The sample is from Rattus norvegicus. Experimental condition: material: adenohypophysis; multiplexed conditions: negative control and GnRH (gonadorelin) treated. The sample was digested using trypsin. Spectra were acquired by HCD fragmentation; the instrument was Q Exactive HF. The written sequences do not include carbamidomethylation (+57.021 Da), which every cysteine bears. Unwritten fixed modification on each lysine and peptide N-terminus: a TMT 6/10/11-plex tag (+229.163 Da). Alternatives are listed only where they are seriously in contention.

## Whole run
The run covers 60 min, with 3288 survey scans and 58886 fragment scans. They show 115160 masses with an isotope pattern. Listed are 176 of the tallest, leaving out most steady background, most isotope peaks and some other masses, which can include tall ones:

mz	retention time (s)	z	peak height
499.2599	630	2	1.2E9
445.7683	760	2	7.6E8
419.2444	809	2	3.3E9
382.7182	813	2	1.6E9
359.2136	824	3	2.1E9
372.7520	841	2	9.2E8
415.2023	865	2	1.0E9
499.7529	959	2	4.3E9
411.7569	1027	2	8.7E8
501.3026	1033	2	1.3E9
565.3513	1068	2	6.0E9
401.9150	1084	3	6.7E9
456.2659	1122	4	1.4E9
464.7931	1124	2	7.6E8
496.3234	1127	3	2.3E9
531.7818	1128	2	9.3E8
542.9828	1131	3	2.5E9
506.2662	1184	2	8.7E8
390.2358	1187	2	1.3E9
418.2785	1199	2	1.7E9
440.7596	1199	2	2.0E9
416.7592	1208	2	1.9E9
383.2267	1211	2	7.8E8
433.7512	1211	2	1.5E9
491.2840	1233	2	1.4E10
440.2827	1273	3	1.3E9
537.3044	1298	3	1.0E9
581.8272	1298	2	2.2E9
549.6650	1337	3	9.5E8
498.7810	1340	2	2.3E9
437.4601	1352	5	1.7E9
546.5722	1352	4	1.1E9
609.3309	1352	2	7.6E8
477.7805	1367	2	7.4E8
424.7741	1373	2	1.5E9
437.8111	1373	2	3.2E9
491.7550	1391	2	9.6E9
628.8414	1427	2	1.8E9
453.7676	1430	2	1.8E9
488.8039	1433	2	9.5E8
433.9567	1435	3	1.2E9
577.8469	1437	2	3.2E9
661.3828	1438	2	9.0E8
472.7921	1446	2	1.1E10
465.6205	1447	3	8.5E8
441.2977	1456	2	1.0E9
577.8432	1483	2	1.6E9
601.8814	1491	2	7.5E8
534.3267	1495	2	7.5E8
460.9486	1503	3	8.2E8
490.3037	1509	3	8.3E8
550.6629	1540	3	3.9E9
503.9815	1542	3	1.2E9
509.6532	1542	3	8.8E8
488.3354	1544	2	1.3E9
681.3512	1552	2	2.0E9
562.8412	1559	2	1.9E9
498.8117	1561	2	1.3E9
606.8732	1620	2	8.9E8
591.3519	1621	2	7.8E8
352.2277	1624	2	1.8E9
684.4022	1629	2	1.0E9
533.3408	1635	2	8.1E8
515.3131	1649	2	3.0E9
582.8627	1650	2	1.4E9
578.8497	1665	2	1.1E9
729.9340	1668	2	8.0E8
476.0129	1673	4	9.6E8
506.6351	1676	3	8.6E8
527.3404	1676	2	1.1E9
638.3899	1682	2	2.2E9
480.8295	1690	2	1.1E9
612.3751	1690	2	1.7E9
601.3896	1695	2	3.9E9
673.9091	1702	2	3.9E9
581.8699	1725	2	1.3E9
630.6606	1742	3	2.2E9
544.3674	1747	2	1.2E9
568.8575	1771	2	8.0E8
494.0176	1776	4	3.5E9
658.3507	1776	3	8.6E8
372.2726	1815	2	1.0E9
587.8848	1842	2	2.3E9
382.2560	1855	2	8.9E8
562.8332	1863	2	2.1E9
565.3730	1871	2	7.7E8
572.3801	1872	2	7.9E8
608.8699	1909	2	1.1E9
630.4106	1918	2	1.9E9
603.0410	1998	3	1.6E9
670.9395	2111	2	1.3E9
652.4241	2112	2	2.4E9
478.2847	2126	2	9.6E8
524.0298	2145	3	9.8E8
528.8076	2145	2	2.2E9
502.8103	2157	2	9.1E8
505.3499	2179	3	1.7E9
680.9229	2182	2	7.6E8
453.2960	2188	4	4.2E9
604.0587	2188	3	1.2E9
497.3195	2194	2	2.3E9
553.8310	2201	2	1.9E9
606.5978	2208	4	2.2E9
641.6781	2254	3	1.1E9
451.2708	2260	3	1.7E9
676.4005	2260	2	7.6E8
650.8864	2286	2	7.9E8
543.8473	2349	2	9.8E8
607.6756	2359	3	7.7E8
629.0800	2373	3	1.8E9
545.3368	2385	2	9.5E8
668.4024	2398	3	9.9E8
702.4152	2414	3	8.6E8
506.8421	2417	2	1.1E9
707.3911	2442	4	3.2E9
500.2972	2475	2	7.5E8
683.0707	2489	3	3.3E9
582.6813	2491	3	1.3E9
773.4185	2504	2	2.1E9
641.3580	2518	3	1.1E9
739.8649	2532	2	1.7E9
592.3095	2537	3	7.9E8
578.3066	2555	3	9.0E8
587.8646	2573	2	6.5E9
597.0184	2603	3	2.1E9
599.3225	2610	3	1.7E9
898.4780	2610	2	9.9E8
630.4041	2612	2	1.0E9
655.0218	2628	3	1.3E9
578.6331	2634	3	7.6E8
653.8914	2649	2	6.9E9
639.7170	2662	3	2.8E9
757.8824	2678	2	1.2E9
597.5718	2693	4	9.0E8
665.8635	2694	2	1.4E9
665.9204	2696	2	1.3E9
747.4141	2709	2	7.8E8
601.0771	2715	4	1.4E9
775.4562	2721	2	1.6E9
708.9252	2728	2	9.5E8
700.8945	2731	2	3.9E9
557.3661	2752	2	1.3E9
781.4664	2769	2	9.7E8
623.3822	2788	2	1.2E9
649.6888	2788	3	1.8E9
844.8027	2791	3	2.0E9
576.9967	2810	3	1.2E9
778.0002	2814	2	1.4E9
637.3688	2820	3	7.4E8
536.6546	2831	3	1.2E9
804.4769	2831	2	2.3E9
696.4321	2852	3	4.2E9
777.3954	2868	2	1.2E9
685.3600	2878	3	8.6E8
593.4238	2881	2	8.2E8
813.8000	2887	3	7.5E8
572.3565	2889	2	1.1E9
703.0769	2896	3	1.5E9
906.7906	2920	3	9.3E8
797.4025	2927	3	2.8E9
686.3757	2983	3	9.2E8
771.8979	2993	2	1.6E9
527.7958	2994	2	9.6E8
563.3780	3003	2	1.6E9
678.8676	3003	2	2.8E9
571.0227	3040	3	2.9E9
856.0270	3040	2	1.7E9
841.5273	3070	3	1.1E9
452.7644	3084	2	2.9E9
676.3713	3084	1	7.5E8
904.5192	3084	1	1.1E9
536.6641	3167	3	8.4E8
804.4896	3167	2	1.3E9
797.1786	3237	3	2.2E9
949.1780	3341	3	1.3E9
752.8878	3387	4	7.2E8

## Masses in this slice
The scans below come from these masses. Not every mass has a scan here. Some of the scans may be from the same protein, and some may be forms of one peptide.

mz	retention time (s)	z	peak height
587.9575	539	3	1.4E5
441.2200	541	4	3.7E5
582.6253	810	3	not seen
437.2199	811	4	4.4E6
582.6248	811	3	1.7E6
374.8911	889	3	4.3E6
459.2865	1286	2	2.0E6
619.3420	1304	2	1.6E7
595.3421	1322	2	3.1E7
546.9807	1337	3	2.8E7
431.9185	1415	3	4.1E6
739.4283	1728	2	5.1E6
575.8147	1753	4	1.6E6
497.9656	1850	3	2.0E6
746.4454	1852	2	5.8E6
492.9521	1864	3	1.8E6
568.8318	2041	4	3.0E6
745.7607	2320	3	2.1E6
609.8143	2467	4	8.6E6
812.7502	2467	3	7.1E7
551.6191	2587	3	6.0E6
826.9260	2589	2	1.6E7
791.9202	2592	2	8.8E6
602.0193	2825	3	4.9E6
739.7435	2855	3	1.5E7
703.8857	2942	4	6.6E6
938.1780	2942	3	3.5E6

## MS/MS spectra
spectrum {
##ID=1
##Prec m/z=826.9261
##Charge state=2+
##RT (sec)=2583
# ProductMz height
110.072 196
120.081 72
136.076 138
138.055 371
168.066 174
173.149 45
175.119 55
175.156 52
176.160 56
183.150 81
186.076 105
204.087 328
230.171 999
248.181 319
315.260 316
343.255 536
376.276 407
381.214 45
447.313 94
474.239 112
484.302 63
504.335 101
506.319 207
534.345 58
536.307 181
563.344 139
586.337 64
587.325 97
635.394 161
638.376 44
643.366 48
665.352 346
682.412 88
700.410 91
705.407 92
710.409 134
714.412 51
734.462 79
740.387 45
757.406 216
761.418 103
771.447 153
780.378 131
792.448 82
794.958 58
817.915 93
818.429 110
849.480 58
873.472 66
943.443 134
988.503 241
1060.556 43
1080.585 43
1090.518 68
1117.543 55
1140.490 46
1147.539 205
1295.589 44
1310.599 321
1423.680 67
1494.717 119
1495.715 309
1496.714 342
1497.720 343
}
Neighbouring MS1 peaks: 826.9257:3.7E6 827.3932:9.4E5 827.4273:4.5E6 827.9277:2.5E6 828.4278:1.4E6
Plausible peptides:
1. IYGFYDECK | 0.99
From: Serine/threonine-protein phosphatase (Ppp1cc, A0A0G2JVK2) (or a close relative)
Peak assignments: 120.081 = F immonium, 136.076 = Y immonium, 230.171 = cleaved tag, 315.260 = a1, 343.255 = b1, 376.276 = y1, 506.319 = b2, 536.307 = y2, 563.344 = b3, 665.352 = y3, 682.412 = a4, 710.409 = b4, 780.378 = y4, 817.915 = prec-H2O 2+, 873.472 = b5, 943.443 = y5, 988.503 = b6, 1090.518 = y6, 1117.543 = b7, 1147.539 = y7, 1310.599 = y8

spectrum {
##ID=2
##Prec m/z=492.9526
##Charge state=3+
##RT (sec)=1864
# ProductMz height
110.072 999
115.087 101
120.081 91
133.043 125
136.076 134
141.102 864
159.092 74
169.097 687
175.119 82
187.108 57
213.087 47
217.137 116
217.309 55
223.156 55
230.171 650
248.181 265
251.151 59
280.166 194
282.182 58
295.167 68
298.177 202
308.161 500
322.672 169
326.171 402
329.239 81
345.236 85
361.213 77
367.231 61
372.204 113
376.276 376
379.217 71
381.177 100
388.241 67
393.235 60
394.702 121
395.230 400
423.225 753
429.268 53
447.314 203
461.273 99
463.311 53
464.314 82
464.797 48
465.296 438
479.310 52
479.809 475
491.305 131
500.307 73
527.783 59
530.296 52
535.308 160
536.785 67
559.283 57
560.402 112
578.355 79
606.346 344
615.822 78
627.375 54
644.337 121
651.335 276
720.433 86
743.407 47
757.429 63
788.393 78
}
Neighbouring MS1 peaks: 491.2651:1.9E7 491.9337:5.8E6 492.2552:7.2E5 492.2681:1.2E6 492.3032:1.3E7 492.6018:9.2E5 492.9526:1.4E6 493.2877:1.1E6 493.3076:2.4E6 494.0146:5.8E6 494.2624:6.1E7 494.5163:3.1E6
Plausible peptides:
1. HYNICLAK | 0.99
From: F-box/WD repeat-containing protein 5 (Fbxw5, Q4KLI9)
Peak assignments: 110.072 = H immonium, 133.043 = C(cam) immonium, 136.076 = Y immonium, 230.171 = cleaved tag, 322.672 = b3 2+, 367.231 = b1, 376.276 = y1, 379.217 = b4 2+, 447.314 = y2, 530.296 = b2, 560.402 = y3, 644.337 = b3, 720.433 = y4, 757.429 = b4

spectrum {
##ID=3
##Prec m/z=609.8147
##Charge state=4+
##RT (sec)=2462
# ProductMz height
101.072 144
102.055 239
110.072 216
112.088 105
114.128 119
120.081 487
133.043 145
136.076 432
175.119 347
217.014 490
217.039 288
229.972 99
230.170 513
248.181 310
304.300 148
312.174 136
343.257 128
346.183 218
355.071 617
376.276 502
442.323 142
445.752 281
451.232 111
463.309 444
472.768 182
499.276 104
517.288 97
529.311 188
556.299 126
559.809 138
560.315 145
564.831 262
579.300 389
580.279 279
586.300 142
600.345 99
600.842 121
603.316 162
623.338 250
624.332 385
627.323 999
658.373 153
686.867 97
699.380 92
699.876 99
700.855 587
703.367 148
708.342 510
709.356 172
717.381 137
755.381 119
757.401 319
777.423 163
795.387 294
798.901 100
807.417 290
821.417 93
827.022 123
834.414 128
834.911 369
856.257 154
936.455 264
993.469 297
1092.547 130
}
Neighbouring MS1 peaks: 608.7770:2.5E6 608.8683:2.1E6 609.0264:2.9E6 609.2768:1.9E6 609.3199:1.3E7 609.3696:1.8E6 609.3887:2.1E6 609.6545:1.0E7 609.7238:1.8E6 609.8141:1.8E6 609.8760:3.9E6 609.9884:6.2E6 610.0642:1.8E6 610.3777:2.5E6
Plausible peptides:
1. YYRPTEVDFLQGDCSK | 0.99
From: GDP-mannose 4,6 dehydratase (Gmds, F7FFK9)
Peak assignments: 101.072 = Q immonium, 102.055 = E immonium, 112.088 = R-NH3 immonium, 120.081 = F immonium, 133.043 = C(cam) immonium, 136.076 = Y immonium, 230.170 = cleaved tag, 312.174 = y3 2+, 376.276 = y1, 463.309 = y2, 556.299 = b2, 623.338 = y3, 627.323 = b8 2+, 700.855 = b9 2+, 757.401 = b10 2+, 795.387 = y5

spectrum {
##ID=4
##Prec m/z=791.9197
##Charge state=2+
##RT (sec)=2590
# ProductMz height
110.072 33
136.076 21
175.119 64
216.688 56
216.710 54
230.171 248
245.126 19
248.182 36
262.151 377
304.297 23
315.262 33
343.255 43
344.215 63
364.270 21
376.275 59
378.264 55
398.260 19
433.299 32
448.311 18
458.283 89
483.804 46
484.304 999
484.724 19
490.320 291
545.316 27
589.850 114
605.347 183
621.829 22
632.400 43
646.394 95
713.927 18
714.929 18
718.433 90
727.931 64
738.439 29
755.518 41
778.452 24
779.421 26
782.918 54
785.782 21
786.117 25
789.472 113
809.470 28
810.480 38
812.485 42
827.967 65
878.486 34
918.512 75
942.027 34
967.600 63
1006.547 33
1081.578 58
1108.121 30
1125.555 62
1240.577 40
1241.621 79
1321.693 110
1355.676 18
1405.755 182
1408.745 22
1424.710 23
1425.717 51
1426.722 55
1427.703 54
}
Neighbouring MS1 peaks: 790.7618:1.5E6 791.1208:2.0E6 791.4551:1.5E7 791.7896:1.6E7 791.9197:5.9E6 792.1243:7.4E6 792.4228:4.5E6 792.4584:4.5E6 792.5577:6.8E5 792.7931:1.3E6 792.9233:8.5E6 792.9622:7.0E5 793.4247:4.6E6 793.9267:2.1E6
Plausible peptides:
1. IDSFSVQSLDSR | 0.99
From: TATA element modulatory factor 1 (Tmf1, A0A0G2JZ48)
Peak assignments: 175.119 = y1, 230.171 = cleaved tag, 245.126 = y2-NH3, 262.151 = y2, 315.262 = a1, 343.255 = b1, 458.283 = b2, 545.316 = b3, 779.421 = b5, 782.918 = prec-H2O 2+, 878.486 = b6, 1006.547 = b7, 1125.555 = y10, 1240.577 = y11, 1321.693 = b10

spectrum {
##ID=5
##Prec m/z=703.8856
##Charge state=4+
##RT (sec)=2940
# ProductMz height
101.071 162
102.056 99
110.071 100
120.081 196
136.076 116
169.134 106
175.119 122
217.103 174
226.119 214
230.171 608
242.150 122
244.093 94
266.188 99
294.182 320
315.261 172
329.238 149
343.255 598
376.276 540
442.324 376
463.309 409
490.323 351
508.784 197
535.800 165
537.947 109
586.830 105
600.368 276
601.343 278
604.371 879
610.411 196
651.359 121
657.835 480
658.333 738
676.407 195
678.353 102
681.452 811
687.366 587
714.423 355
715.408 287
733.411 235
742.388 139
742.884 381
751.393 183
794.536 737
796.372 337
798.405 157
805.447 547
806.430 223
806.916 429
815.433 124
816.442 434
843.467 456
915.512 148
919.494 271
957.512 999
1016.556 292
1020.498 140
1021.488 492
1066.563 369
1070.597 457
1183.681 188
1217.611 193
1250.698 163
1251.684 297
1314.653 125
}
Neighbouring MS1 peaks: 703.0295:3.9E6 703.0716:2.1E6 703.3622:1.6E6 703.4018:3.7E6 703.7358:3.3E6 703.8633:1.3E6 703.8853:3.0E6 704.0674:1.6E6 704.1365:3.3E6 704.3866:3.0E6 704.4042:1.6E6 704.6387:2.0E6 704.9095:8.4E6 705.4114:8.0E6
Plausible peptides:
1. IEELENLLQQGGSGVTVTDHSK | 0.99
From: Similar to thyroid hormone receptor interactor 11 (LOC314393, A6JEJ2)
Peak assignments: 101.071 = Q immonium, 102.056 = E immonium, 110.071 = H immonium, 230.171 = cleaved tag, 242.150 = int(LQ), 244.093 = int(EN), 315.261 = a1, 343.255 = b1, 376.276 = y1, 463.309 = y2, 508.784 = y7 2+, 586.830 = y9 2+, 600.368 = y3, 601.343 = b3, 687.366 = y12 2+, 714.423 = b4, 742.388 = y13-H2O 2+, 742.884 = y13-NH3 2+, 751.393 = y13 2+, 806.916 = y14-NH3 2+, 815.433 = y14 2+, 816.442 = y5, 843.467 = b5, 915.512 = y6, 957.512 = b6, 1016.556 = y7, 1070.597 = b7, 1183.681 = b8

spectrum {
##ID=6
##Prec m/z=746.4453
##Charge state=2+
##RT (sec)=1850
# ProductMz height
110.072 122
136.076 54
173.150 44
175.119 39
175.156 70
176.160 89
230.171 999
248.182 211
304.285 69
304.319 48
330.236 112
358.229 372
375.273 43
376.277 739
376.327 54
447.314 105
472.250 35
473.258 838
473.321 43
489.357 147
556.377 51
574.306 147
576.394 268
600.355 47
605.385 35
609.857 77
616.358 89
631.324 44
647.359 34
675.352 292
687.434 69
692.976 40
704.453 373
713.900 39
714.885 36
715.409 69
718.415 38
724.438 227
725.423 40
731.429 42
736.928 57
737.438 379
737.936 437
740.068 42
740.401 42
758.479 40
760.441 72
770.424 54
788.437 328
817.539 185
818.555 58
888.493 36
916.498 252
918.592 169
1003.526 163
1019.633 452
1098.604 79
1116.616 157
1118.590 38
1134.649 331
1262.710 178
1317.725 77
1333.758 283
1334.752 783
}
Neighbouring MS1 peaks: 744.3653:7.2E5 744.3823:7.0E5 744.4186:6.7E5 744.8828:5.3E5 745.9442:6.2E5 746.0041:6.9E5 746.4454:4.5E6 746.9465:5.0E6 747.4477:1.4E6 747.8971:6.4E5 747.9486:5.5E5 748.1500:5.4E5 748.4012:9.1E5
Plausible peptides:
1. QDTTIQSLK | 0.99
From: Myomegalin (Pde4dip, Q9WUJ3)
Peak assignments: 230.171 = cleaved tag, 330.236 = a1, 358.229 = b1, 376.277 = y1, 473.258 = b2, 489.357 = y2, 574.306 = b3, 576.394 = y3, 647.359 = a4, 675.352 = b4, 704.453 = y4, 737.438 = prec-H2O 2+, 737.936 = prec-NH3 2+, 760.441 = a5, 770.424 = b5-H2O, 788.437 = b5, 817.539 = y5, 916.498 = b6, 918.592 = y6, 1003.526 = b7, 1019.633 = y7, 1098.604 = b8-H2O, 1116.616 = b8, 1134.649 = y8

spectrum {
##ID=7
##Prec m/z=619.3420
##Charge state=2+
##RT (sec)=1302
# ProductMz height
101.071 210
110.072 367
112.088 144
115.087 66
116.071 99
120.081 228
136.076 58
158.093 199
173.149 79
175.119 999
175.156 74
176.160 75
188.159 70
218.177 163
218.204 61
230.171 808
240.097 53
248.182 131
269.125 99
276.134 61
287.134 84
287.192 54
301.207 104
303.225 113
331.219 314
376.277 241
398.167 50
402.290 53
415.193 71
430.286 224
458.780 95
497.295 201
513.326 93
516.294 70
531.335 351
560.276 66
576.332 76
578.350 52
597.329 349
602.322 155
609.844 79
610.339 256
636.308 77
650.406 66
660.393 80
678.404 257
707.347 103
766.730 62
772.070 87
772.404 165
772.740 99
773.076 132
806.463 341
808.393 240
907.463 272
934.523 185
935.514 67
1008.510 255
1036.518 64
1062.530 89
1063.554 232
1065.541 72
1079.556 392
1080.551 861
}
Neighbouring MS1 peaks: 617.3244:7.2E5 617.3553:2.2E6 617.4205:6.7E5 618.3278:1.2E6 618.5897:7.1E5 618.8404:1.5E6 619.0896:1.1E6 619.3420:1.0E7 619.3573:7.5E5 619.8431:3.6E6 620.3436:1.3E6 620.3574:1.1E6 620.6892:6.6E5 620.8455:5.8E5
Plausible peptides:
1. TVTFQQER | 0.99
From: Similar to thyroid hormone receptor interactor 11 (LOC314393, A6JEJ2)
Peak assignments: 101.071 = Q immonium, 112.088 = R-NH3 immonium, 120.081 = F immonium, 158.093 = y1-NH3, 175.119 = y1, 230.171 = cleaved tag, 276.134 = int(FQ), 287.134 = y2-NH3, 303.225 = a1, 331.219 = b1, 402.290 = a2, 415.193 = y3-NH3, 430.286 = b2, 513.326 = b3-H2O, 531.335 = b3, 560.276 = y4, 610.339 = prec-H2O 2+, 650.406 = a4, 660.393 = b4-H2O, 678.404 = b4, 707.347 = y5, 806.463 = b5, 808.393 = y6, 907.463 = y7, 934.523 = b6, 1063.554 = b7

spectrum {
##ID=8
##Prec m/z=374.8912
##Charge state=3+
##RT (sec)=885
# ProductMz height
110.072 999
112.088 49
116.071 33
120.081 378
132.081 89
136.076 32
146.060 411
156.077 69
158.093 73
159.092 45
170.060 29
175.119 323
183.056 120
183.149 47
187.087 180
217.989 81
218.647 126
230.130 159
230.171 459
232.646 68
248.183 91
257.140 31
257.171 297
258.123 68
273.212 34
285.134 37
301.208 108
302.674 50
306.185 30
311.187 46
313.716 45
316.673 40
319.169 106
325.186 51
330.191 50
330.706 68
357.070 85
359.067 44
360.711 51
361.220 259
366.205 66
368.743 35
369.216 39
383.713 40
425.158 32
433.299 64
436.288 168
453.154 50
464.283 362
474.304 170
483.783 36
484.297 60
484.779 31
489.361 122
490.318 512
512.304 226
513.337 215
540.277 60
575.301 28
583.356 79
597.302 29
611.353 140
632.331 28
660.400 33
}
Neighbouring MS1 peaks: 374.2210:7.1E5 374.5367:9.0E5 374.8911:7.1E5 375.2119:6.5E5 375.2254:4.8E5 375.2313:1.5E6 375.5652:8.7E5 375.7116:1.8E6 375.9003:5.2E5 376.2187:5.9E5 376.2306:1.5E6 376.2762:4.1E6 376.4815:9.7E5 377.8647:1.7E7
Plausible peptides:
1. APNHLSVR | 0.98
From: Probable N-acetyltransferase 14 (Nat14, A6KNQ5)
Peak assignments: 110.072 = H immonium, 112.088 = R-NH3 immonium, 158.093 = y1-NH3, 175.119 = y1, 230.171 = cleaved tag, 273.212 = a1, 301.208 = b1, 306.185 = y5 2+, 316.673 = b4-NH3 2+, 325.186 = b4 2+, 361.220 = y3, 369.216 = prec-NH3 3+, 474.304 = y4, 512.304 = b3, 632.331 = b4-NH3

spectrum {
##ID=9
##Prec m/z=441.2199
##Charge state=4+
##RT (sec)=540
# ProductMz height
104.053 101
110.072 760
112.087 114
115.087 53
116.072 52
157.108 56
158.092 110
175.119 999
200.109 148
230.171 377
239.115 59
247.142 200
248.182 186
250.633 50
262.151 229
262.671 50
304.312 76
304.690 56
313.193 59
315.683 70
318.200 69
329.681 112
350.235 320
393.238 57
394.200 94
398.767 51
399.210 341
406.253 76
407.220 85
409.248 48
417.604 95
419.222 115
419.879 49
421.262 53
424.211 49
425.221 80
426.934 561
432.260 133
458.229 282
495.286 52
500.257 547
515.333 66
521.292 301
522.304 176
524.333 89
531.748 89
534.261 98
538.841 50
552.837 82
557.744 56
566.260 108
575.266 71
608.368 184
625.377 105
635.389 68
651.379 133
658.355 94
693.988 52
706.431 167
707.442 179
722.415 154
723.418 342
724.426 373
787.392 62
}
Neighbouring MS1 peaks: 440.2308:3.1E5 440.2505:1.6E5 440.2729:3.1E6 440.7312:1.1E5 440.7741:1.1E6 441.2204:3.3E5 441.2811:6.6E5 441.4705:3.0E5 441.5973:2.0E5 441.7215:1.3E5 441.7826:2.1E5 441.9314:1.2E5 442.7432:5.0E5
Plausible peptides:
1. YQHEQM[+15.9949]SITHSR | 0.99
From: Similar to thyroid hormone receptor interactor 11 (LOC314393, A6JEJ2)
Peak assignments: 104.053 = M immonium, 110.072 = H immonium, 112.087 = R-NH3 immonium, 157.108 = y1-H2O, 158.092 = y1-NH3, 175.119 = y1, 200.109 = y3 2+, 230.171 = cleaved tag, 239.115 = int(TH), 250.633 = y4 2+, 262.151 = y2, 329.681 = b3 2+, 393.238 = b1, 394.200 = b4 2+, 399.210 = y3, 424.211 = y7 2+, 425.221 = prec-CH4SO 4+, 458.229 = b5 2+, 500.257 = y4, 521.292 = b2, 531.748 = b6 2+, 566.260 = b7-H2O 2+, 575.266 = b7 2+, 658.355 = b3, 787.392 = b4

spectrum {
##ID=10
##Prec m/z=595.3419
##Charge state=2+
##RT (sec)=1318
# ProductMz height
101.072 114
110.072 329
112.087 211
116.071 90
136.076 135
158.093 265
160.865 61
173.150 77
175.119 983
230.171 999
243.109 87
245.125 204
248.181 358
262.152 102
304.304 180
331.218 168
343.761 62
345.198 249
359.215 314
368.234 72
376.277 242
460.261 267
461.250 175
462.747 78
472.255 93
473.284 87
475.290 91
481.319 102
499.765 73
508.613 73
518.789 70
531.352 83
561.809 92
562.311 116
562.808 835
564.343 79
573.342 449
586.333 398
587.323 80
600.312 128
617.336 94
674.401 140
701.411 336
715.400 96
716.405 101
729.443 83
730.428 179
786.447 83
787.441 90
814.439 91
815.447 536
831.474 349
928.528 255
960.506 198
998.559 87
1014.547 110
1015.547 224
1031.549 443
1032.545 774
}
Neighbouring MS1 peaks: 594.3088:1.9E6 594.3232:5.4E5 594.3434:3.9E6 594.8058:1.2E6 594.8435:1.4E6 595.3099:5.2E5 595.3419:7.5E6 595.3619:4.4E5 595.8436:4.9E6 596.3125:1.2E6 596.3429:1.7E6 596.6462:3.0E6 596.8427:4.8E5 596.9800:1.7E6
Plausible peptides:
1. ETIQNLSR | 0.99
From: Similar to thyroid hormone receptor interactor 11 (LOC314393, A6JEJ2)
Peak assignments: 101.072 = Q immonium, 112.087 = R-NH3 immonium, 158.093 = y1-NH3, 175.119 = y1, 230.171 = cleaved tag, 243.109 = int(QN), 245.125 = y2-NH3, 262.152 = y2, 331.218 = a1, 359.215 = b1, 460.261 = b2, 472.255 = y4-NH3, 573.342 = b3, 586.333 = prec-H2O 2+, 600.312 = y5-NH3, 617.336 = y5, 701.411 = b4, 730.428 = y6, 814.439 = y7-NH3, 815.447 = b5, 831.474 = y7, 928.528 = b6, 1015.547 = b7

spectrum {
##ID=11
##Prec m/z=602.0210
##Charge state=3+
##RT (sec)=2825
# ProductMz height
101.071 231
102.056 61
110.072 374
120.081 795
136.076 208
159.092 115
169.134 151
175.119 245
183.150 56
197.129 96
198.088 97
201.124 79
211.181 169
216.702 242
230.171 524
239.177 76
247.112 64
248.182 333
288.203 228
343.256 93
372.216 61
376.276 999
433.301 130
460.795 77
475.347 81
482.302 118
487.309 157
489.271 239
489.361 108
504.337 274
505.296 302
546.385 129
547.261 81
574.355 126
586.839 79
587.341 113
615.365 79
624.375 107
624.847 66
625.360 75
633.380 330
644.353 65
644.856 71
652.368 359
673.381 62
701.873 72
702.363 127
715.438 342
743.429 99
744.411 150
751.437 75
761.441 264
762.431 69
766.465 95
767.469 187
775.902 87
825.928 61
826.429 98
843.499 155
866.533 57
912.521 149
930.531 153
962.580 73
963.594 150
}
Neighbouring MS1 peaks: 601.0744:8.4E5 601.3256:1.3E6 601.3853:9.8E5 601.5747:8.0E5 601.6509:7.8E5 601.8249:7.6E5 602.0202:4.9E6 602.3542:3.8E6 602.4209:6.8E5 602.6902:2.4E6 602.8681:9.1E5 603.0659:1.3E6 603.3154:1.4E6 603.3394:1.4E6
Plausible peptides:
1. MQLLQSLQEQK | 0.99
From: Similar to thyroid hormone receptor interactor 11 (LOC314393, A6JEJ2)
Peak assignments: 101.071 = Q immonium, 102.056 = E immonium, 230.171 = cleaved tag, 372.216 = y4-H2O 2+, 376.276 = y1, 487.309 = y2-NH3, 489.271 = b2, 504.337 = y2, 574.355 = a3, 615.365 = y3-H2O, 633.380 = y3, 715.438 = b4, 743.429 = y4-H2O, 744.411 = y4-NH3, 761.441 = y4, 843.499 = b5, 912.521 = b6-H2O, 930.531 = b6

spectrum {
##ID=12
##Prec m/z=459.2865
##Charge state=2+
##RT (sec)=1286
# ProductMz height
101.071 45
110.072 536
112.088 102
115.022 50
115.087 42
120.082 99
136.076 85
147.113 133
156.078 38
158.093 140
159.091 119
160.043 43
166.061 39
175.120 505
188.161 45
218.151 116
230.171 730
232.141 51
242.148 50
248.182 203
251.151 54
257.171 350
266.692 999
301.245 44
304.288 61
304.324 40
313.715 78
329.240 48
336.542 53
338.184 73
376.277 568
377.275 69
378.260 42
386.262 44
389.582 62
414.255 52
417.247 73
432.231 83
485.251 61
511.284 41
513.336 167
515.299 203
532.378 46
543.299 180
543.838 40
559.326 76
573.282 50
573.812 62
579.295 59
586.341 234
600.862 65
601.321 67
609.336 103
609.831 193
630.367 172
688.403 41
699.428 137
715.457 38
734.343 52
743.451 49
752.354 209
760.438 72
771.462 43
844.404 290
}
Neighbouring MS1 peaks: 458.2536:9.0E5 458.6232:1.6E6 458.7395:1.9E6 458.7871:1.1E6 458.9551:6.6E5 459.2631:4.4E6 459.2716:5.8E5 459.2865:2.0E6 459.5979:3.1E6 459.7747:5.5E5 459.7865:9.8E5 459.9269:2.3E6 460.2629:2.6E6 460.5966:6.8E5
Plausible peptides: unknown

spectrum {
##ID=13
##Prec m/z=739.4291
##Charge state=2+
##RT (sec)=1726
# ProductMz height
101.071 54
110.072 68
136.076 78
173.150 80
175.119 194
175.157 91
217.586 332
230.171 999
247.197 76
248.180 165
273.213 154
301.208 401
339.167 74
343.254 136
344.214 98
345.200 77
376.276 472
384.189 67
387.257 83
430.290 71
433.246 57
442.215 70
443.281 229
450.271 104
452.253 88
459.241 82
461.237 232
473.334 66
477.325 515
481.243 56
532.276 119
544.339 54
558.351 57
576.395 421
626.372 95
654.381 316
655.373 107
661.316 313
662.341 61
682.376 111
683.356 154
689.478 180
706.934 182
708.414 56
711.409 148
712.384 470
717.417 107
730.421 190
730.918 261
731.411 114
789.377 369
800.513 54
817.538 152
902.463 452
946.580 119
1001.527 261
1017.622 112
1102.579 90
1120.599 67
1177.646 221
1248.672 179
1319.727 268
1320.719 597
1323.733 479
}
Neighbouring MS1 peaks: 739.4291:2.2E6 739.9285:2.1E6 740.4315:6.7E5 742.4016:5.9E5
Plausible peptides:
1. ACAEQIVTK | 0.99
From: Rho guanine nucleotide exchange factor 12 (Arhgef12, Q5BMA6)
Peak assignments: 101.071 = Q immonium, 230.171 = cleaved tag, 273.213 = a1, 301.208 = b1, 376.276 = y1, 433.246 = a2, 461.237 = b2, 477.325 = y2, 532.276 = b3, 576.395 = y3, 661.316 = b4, 689.478 = y4, 730.421 = prec-H2O 2+, 730.918 = prec-NH3 2+, 789.377 = b5, 800.513 = y5-NH3, 817.538 = y5, 902.463 = b6, 946.580 = y6, 1001.527 = b7, 1017.622 = y7, 1102.579 = b8, 1177.646 = y8

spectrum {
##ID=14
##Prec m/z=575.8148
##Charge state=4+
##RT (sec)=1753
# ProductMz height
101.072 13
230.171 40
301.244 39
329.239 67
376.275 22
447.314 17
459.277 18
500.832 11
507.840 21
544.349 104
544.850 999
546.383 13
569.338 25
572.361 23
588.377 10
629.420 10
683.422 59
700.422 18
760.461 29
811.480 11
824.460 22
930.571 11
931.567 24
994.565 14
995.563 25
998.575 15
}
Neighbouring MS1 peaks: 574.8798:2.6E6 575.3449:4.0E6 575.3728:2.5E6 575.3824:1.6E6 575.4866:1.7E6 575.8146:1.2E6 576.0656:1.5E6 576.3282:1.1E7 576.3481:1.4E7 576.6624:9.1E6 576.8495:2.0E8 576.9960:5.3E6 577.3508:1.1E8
Plausible peptides:
1. LGPGQSEVAEELCQRLQR selected as M+1 | 0.60
From: Myomegalin (Pde4dip, Q9WUJ3), if the peptide is right
Peak assignments: 101.072 = Q immonium, 230.171 = cleaved tag, 572.361 = y4, 700.422 = y5

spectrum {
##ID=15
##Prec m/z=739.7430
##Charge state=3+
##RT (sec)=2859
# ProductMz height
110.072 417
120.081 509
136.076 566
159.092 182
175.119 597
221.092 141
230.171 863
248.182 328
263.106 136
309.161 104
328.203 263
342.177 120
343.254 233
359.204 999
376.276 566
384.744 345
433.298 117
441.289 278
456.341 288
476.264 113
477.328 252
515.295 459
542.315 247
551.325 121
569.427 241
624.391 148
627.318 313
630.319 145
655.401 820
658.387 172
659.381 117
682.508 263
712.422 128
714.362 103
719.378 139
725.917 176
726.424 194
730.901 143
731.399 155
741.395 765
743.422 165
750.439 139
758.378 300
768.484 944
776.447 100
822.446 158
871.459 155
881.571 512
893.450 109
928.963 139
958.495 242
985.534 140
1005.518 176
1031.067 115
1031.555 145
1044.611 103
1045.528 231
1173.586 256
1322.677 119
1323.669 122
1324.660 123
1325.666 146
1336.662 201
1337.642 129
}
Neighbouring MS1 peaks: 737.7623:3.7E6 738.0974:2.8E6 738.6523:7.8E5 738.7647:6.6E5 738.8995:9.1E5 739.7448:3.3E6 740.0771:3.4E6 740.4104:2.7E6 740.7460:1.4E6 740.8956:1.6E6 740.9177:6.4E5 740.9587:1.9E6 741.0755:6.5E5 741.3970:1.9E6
Plausible peptides:
1. SPQLLIYGASSLQDGVPSR | 0.99
From: Ig-like domain-containing protein (A0ABK0LQN3)
Peak assignments: 136.076 = Y immonium, 175.119 = y1, 221.092 = int(YG), 230.171 = cleaved tag, 342.177 = y3-NH3, 359.204 = y3, 515.295 = y5, 542.315 = b3, 630.319 = y6, 655.401 = b4, 758.378 = y7, 768.484 = b5, 871.459 = y8, 881.571 = b6, 958.495 = y9, 1045.528 = y10, 1173.586 = y12, 1336.662 = y13

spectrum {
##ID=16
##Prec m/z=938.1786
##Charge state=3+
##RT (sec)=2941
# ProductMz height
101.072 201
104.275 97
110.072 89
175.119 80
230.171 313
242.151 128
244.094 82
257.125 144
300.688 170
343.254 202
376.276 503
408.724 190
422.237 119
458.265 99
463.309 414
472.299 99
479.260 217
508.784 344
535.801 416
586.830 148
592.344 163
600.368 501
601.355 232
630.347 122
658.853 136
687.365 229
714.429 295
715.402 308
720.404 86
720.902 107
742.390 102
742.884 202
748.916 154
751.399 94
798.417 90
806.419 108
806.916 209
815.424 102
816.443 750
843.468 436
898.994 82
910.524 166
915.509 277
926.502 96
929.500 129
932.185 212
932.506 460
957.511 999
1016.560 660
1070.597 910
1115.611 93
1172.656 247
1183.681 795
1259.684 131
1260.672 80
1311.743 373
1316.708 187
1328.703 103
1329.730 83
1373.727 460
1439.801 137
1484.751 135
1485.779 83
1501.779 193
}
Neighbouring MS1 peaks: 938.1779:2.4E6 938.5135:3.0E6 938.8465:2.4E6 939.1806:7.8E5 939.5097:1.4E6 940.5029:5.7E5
The same neutral mass as scan 5, at another charge and at about the same time. Recurring here: scan 5's y5, y6, y7, y7 2+, y9 2+, y12 2+, y13 2+ and y14 2+.
Plausible peptides:
1. IEELENLLQQGGSGVTVTDHSK | 0.99
From: Similar to thyroid hormone receptor interactor 11 (LOC314393, A6JEJ2)
Peak assignments: 101.072 = Q immonium, 110.072 = H immonium, 230.171 = cleaved tag, 242.151 = int(LQ), 244.094 = int(EN), 257.125 = int(QQ), 300.688 = y3 2+, 343.254 = b1, 376.276 = y1, 408.724 = y5 2+, 458.265 = y6 2+, 463.309 = y2, 472.299 = b2, 508.784 = y7 2+, 586.830 = y9 2+, 600.368 = y3, 630.347 = y10 2+, 658.853 = y11 2+, 687.365 = y12 2+, 714.429 = b4, 715.402 = y4, 742.390 = y13-H2O 2+, 742.884 = y13-NH3 2+, 751.399 = y13 2+, 806.419 = y14-H2O 2+, 806.916 = y14-NH3 2+, 815.424 = y14 2+, 816.443 = y5, 843.468 = b5, 915.509 = y6, 932.185 = prec-H2O 3+, 932.506 = prec-NH3 3+, 957.511 = b6, 1016.560 = y7, 1070.597 = b7, 1172.656 = y9, 1183.681 = b8, 1259.684 = y10, 1311.743 = b9, 1316.708 = y11, 1373.727 = y12, 1439.801 = b10, 1484.751 = y13-NH3, 1501.779 = y13

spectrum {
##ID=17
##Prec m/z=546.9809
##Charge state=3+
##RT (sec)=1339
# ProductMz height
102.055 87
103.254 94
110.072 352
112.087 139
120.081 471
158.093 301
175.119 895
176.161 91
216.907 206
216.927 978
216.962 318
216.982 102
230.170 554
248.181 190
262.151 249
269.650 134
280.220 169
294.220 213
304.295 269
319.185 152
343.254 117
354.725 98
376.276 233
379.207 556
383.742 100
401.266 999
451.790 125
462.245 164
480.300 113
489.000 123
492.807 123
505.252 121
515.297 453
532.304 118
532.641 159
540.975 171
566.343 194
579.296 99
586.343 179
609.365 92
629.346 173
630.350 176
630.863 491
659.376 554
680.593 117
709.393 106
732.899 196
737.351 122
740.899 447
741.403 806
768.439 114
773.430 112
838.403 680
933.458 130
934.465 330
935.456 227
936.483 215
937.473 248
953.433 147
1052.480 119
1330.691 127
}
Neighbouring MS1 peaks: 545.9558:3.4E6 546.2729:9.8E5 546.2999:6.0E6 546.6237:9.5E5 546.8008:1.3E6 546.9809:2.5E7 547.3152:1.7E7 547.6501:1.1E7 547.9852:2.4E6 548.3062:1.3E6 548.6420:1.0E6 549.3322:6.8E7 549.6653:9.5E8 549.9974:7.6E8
Plausible peptides:
1. KVDTGTAEGFR | 0.99
From: Similar to thyroid hormone receptor interactor 11 (LOC314393, A6JEJ2)
Peak assignments: 102.055 = E immonium, 112.087 = R-NH3 immonium, 120.081 = F immonium, 158.093 = y1-NH3, 175.119 = y1, 230.170 = cleaved tag, 294.220 = b1 2+, 379.207 = y3, 401.266 = b3 2+, 451.790 = b4 2+, 480.300 = b5 2+, 540.975 = prec-H2O 3+, 566.343 = b7 2+, 579.296 = y5, 630.863 = b8 2+, 659.376 = b9 2+, 732.899 = b10 2+, 737.351 = y7, 838.403 = y8, 953.433 = y9

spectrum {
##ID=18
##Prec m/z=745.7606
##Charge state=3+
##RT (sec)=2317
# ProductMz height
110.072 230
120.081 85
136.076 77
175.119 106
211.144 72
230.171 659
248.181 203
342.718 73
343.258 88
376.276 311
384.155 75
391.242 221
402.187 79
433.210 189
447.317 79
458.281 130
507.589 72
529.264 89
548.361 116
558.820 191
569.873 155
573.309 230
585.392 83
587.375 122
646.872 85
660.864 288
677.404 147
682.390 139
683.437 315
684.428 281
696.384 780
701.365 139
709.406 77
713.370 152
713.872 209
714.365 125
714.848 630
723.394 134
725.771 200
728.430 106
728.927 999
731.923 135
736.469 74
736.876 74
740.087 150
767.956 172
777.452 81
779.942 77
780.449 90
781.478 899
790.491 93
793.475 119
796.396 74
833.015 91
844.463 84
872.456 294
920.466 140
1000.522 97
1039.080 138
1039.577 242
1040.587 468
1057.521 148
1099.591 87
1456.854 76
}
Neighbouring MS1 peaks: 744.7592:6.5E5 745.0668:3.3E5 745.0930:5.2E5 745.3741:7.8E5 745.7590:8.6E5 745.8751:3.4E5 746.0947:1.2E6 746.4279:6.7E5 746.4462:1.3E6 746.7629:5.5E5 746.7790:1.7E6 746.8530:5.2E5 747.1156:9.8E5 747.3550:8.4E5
Plausible peptides:
1. DLQDKNCLLETAK | 0.90
From: Rho-associated protein kinase 2 (Rock2, Q62868)
Peak assignments: 230.171 = cleaved tag, 376.276 = y1, 447.317 = y2, 458.281 = b2, 548.361 = y3, 677.404 = y4, 701.365 = b4, 723.394 = b8 2+, 740.087 = prec-NH3 3+, 767.956 = y9 2+, 779.942 = b9 2+, 780.449 = b9 2+ 13C, 790.491 = y5, 844.463 = b10 2+
Likely interfering peptide: IDDIADGAVKPPPNK (3+, m/z 746.44): 573.309 = b3, 587.375 = y3, 684.428 = y4, 781.478 = y5, 872.456 = b6, 1000.522 = b8, 1099.591 = b9

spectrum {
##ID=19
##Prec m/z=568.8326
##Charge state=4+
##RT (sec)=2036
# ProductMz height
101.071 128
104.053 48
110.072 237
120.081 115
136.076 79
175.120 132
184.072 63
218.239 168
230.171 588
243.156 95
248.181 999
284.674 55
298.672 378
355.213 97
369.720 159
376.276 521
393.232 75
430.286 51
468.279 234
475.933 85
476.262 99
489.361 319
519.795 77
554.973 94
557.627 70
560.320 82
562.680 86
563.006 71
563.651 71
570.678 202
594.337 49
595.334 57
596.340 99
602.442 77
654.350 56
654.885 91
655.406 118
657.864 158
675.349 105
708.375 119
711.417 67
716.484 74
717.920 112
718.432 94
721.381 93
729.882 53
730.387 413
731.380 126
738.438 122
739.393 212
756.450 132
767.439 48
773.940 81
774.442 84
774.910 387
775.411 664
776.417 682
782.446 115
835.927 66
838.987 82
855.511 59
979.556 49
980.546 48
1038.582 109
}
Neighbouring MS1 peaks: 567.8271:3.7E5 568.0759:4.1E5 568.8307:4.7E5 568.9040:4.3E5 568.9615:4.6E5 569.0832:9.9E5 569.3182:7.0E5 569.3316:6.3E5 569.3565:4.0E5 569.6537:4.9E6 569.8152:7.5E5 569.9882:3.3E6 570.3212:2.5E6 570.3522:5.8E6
Plausible peptides:
1. THQLEDDKMNIIK | 0.99
From: Similar to thyroid hormone receptor interactor 11 (LOC314393, A6JEJ2)
Peak assignments: 101.071 = Q immonium, 104.053 = M immonium, 110.072 = H immonium, 230.171 = cleaved tag, 298.672 = b3 2+, 355.213 = b4 2+, 376.276 = y1, 468.279 = b2, 475.933 = b8 3+, 489.361 = y2, 557.627 = b10 3+, 596.340 = b3, 602.442 = y3, 716.484 = y4, 717.920 = y8 2+, 773.940 = y9-NH3 2+, 774.442 = y9-NH3 2+ 13C, 782.446 = y9 2+, 835.927 = b10 2+, 838.987 = y10 2+

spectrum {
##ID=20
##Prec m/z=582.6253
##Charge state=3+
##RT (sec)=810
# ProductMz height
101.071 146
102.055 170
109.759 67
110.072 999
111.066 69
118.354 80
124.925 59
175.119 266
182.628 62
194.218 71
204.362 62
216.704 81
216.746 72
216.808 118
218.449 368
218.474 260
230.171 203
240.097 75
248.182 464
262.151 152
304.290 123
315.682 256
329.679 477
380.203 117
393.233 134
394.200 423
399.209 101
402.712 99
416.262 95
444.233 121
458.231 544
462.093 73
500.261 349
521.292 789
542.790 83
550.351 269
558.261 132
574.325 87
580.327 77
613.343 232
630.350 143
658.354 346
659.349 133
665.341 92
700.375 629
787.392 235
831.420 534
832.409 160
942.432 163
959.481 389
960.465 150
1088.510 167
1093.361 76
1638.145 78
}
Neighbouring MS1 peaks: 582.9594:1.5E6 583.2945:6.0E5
Against scan 9, the neutral mass is about 16.00 Da lighter. The peaks in common include that scan's b3 2+, b4, b4 2+, b5 2+, y1, y2, y3 and y4.
Plausible peptides:
1. YQHEQMSITHSR | 0.99
From: Similar to thyroid hormone receptor interactor 11 (LOC314393, A6JEJ2)
Peak assignments: 101.071 = Q immonium, 102.055 = E immonium, 110.072 = H immonium, 175.119 = y1, 230.171 = cleaved tag, 262.151 = y2, 329.679 = b3 2+, 393.233 = b1, 394.200 = b4 2+, 399.209 = y3, 458.231 = b5 2+, 500.261 = y4, 521.292 = b2, 558.261 = b7-H2O 2+, 613.343 = y5, 630.350 = a3, 658.354 = b3, 700.375 = y6, 787.392 = b4, 831.420 = y7, 959.481 = y8, 1088.510 = y9

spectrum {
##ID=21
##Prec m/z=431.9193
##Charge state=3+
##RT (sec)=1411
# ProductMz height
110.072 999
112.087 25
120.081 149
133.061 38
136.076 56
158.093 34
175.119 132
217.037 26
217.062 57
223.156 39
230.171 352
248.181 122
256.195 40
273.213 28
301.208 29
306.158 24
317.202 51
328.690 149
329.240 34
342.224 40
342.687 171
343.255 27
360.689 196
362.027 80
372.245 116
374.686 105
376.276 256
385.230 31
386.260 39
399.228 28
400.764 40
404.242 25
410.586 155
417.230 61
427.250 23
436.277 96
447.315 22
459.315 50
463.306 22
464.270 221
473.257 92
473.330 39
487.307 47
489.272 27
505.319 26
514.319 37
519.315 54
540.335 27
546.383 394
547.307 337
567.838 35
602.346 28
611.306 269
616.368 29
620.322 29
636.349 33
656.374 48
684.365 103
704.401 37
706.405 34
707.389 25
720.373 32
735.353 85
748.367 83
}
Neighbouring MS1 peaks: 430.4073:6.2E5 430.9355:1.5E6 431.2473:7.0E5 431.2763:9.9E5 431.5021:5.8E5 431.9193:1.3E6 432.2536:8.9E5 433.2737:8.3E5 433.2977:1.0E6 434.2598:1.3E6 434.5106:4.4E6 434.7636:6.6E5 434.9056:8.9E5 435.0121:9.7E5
Plausible peptides:
1. SFM[+15.9949]HIGK | 0.98
From: GDP-mannose 4,6 dehydratase (Gmds, F7FFK9)
Peak assignments: 110.072 = H immonium, 120.081 = F immonium, 230.171 = cleaved tag, 317.202 = b1, 342.224 = y4 2+, 374.686 = b4 2+, 376.276 = y1, 410.586 = prec-CH4SO 3+, 436.277 = a2, 464.270 = b2, 489.272 = y6 2+, 546.383 = y3, 547.307 = b3-CH4SO, 611.306 = b3, 684.365 = b4-CH4SO, 720.373 = a4, 748.367 = b4

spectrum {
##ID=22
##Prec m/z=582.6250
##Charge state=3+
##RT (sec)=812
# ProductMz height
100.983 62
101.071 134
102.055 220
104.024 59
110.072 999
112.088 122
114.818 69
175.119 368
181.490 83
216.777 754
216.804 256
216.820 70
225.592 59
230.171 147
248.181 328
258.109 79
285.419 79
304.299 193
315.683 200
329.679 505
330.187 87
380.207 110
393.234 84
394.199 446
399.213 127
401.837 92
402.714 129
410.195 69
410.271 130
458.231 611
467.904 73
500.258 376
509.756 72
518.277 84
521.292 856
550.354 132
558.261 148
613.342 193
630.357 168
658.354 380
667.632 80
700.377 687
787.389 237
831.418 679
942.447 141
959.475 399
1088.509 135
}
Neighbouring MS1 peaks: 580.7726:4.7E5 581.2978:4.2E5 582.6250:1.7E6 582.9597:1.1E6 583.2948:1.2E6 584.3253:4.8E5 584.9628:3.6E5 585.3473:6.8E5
Same precursor as scan 20 and at about the same time. Recurring here: that scan's y1, y3, y4, y5, y6, y7, y8 and y9.
Plausible peptides:
1. YQHEQMSITHSR | 0.99
From: Similar to thyroid hormone receptor interactor 11 (LOC314393, A6JEJ2)
Peak assignments: 101.071 = Q immonium, 102.055 = E immonium, 110.072 = H immonium, 112.088 = R-NH3 immonium, 175.119 = y1, 230.171 = cleaved tag, 258.109 = int(EQ), 329.679 = b3 2+, 393.234 = b1, 394.199 = b4 2+, 399.213 = y3, 458.231 = b5 2+, 500.258 = y4, 521.292 = b2, 558.261 = b7-H2O 2+, 613.342 = y5, 630.357 = a3, 658.354 = b3, 700.377 = y6, 787.389 = b4, 831.418 = y7, 942.447 = y8-NH3, 959.475 = y8, 1088.509 = y9

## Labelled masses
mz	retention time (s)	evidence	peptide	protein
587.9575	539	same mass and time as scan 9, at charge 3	YQHEQM[+15.9949]SITHSR	Similar to thyroid hormone receptor interactor 11 (A6JEJ2)
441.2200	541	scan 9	YQHEQM[+15.9949]SITHSR	Similar to thyroid hormone receptor interactor 11 (A6JEJ2)
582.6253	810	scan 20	YQHEQMSITHSR	Similar to thyroid hormone receptor interactor 11 (A6JEJ2)
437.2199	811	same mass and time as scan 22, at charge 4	YQHEQMSITHSR	Similar to thyroid hormone receptor interactor 11 (A6JEJ2)
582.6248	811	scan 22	YQHEQMSITHSR	Similar to thyroid hormone receptor interactor 11 (A6JEJ2)
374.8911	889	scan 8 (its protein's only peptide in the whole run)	APNHLSVR	Nat14 (rests on one peptide)
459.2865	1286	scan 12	not assigned	-
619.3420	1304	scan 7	TVTFQQER	Similar to thyroid hormone receptor interactor 11 (A6JEJ2)
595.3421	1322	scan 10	ETIQNLSR	Similar to thyroid hormone receptor interactor 11 (A6JEJ2)
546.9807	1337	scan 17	KVDTGTAEGFR	Similar to thyroid hormone receptor interactor 11 (A6JEJ2)
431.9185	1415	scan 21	SFM[+15.9949]HIGK	Gmds
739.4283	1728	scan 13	ACAEQIVTK	Arhgef12
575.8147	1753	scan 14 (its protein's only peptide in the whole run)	LGPGQSEVAEELCQRLQR selected as M+1 (uncertain)	Pde4dip, if the peptide is right (rests on one peptide)
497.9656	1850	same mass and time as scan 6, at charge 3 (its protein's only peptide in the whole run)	QDTTIQSLK	Pde4dip (rests on one peptide)
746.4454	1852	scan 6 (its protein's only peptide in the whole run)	QDTTIQSLK	Pde4dip (rests on one peptide)
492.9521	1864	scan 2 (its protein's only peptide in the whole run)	HYNICLAK	Fbxw5 (rests on one peptide)
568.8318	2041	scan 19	THQLEDDKMNIIK	Similar to thyroid hormone receptor interactor 11 (A6JEJ2)
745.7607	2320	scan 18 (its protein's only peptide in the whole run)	DLQDKNCLLETAK	Rock2 (rests on one peptide)
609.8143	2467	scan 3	YYRPTEVDFLQGDCSK	Gmds
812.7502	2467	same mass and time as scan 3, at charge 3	YYRPTEVDFLQGDCSK	Gmds
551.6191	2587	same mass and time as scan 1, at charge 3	IYGFYDECK	Ppp1cc (or a close relative)
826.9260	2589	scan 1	IYGFYDECK	Ppp1cc (or a close relative)
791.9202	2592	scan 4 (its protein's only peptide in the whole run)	IDSFSVQSLDSR	Tmf1 (rests on one peptide)
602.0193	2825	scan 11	MQLLQSLQEQK	Similar to thyroid hormone receptor interactor 11 (A6JEJ2)
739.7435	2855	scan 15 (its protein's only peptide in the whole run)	SPQLLIYGASSLQDGVPSR	Ig-like domain-containing protein (A0ABK0LQN3) (rests on one peptide)
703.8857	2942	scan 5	IEELENLLQQGGSGVTVTDHSK	Similar to thyroid hormone receptor interactor 11 (A6JEJ2)
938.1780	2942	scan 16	IEELENLLQQGGSGVTVTDHSK	Similar to thyroid hormone receptor interactor 11 (A6JEJ2)

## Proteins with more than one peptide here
- Scans 3 and 21: 2 peptides of GDP-mannose 4,6 dehydratase (Gmds, F7FFK9). These scans cover residues 288-294 and 323-338 of its 372 residues.
- Scans 5, 7, 9, 10, 11, 16, 17, 19, 20 and 22: 7 peptides of Similar to thyroid hormone receptor interactor 11 (LOC314393, A6JEJ2). These scans cover residues 233-254, 511-523, 892-902, 910-921, 1122-1129, 1504-1511 and 1753-1763 of its 1836 residues.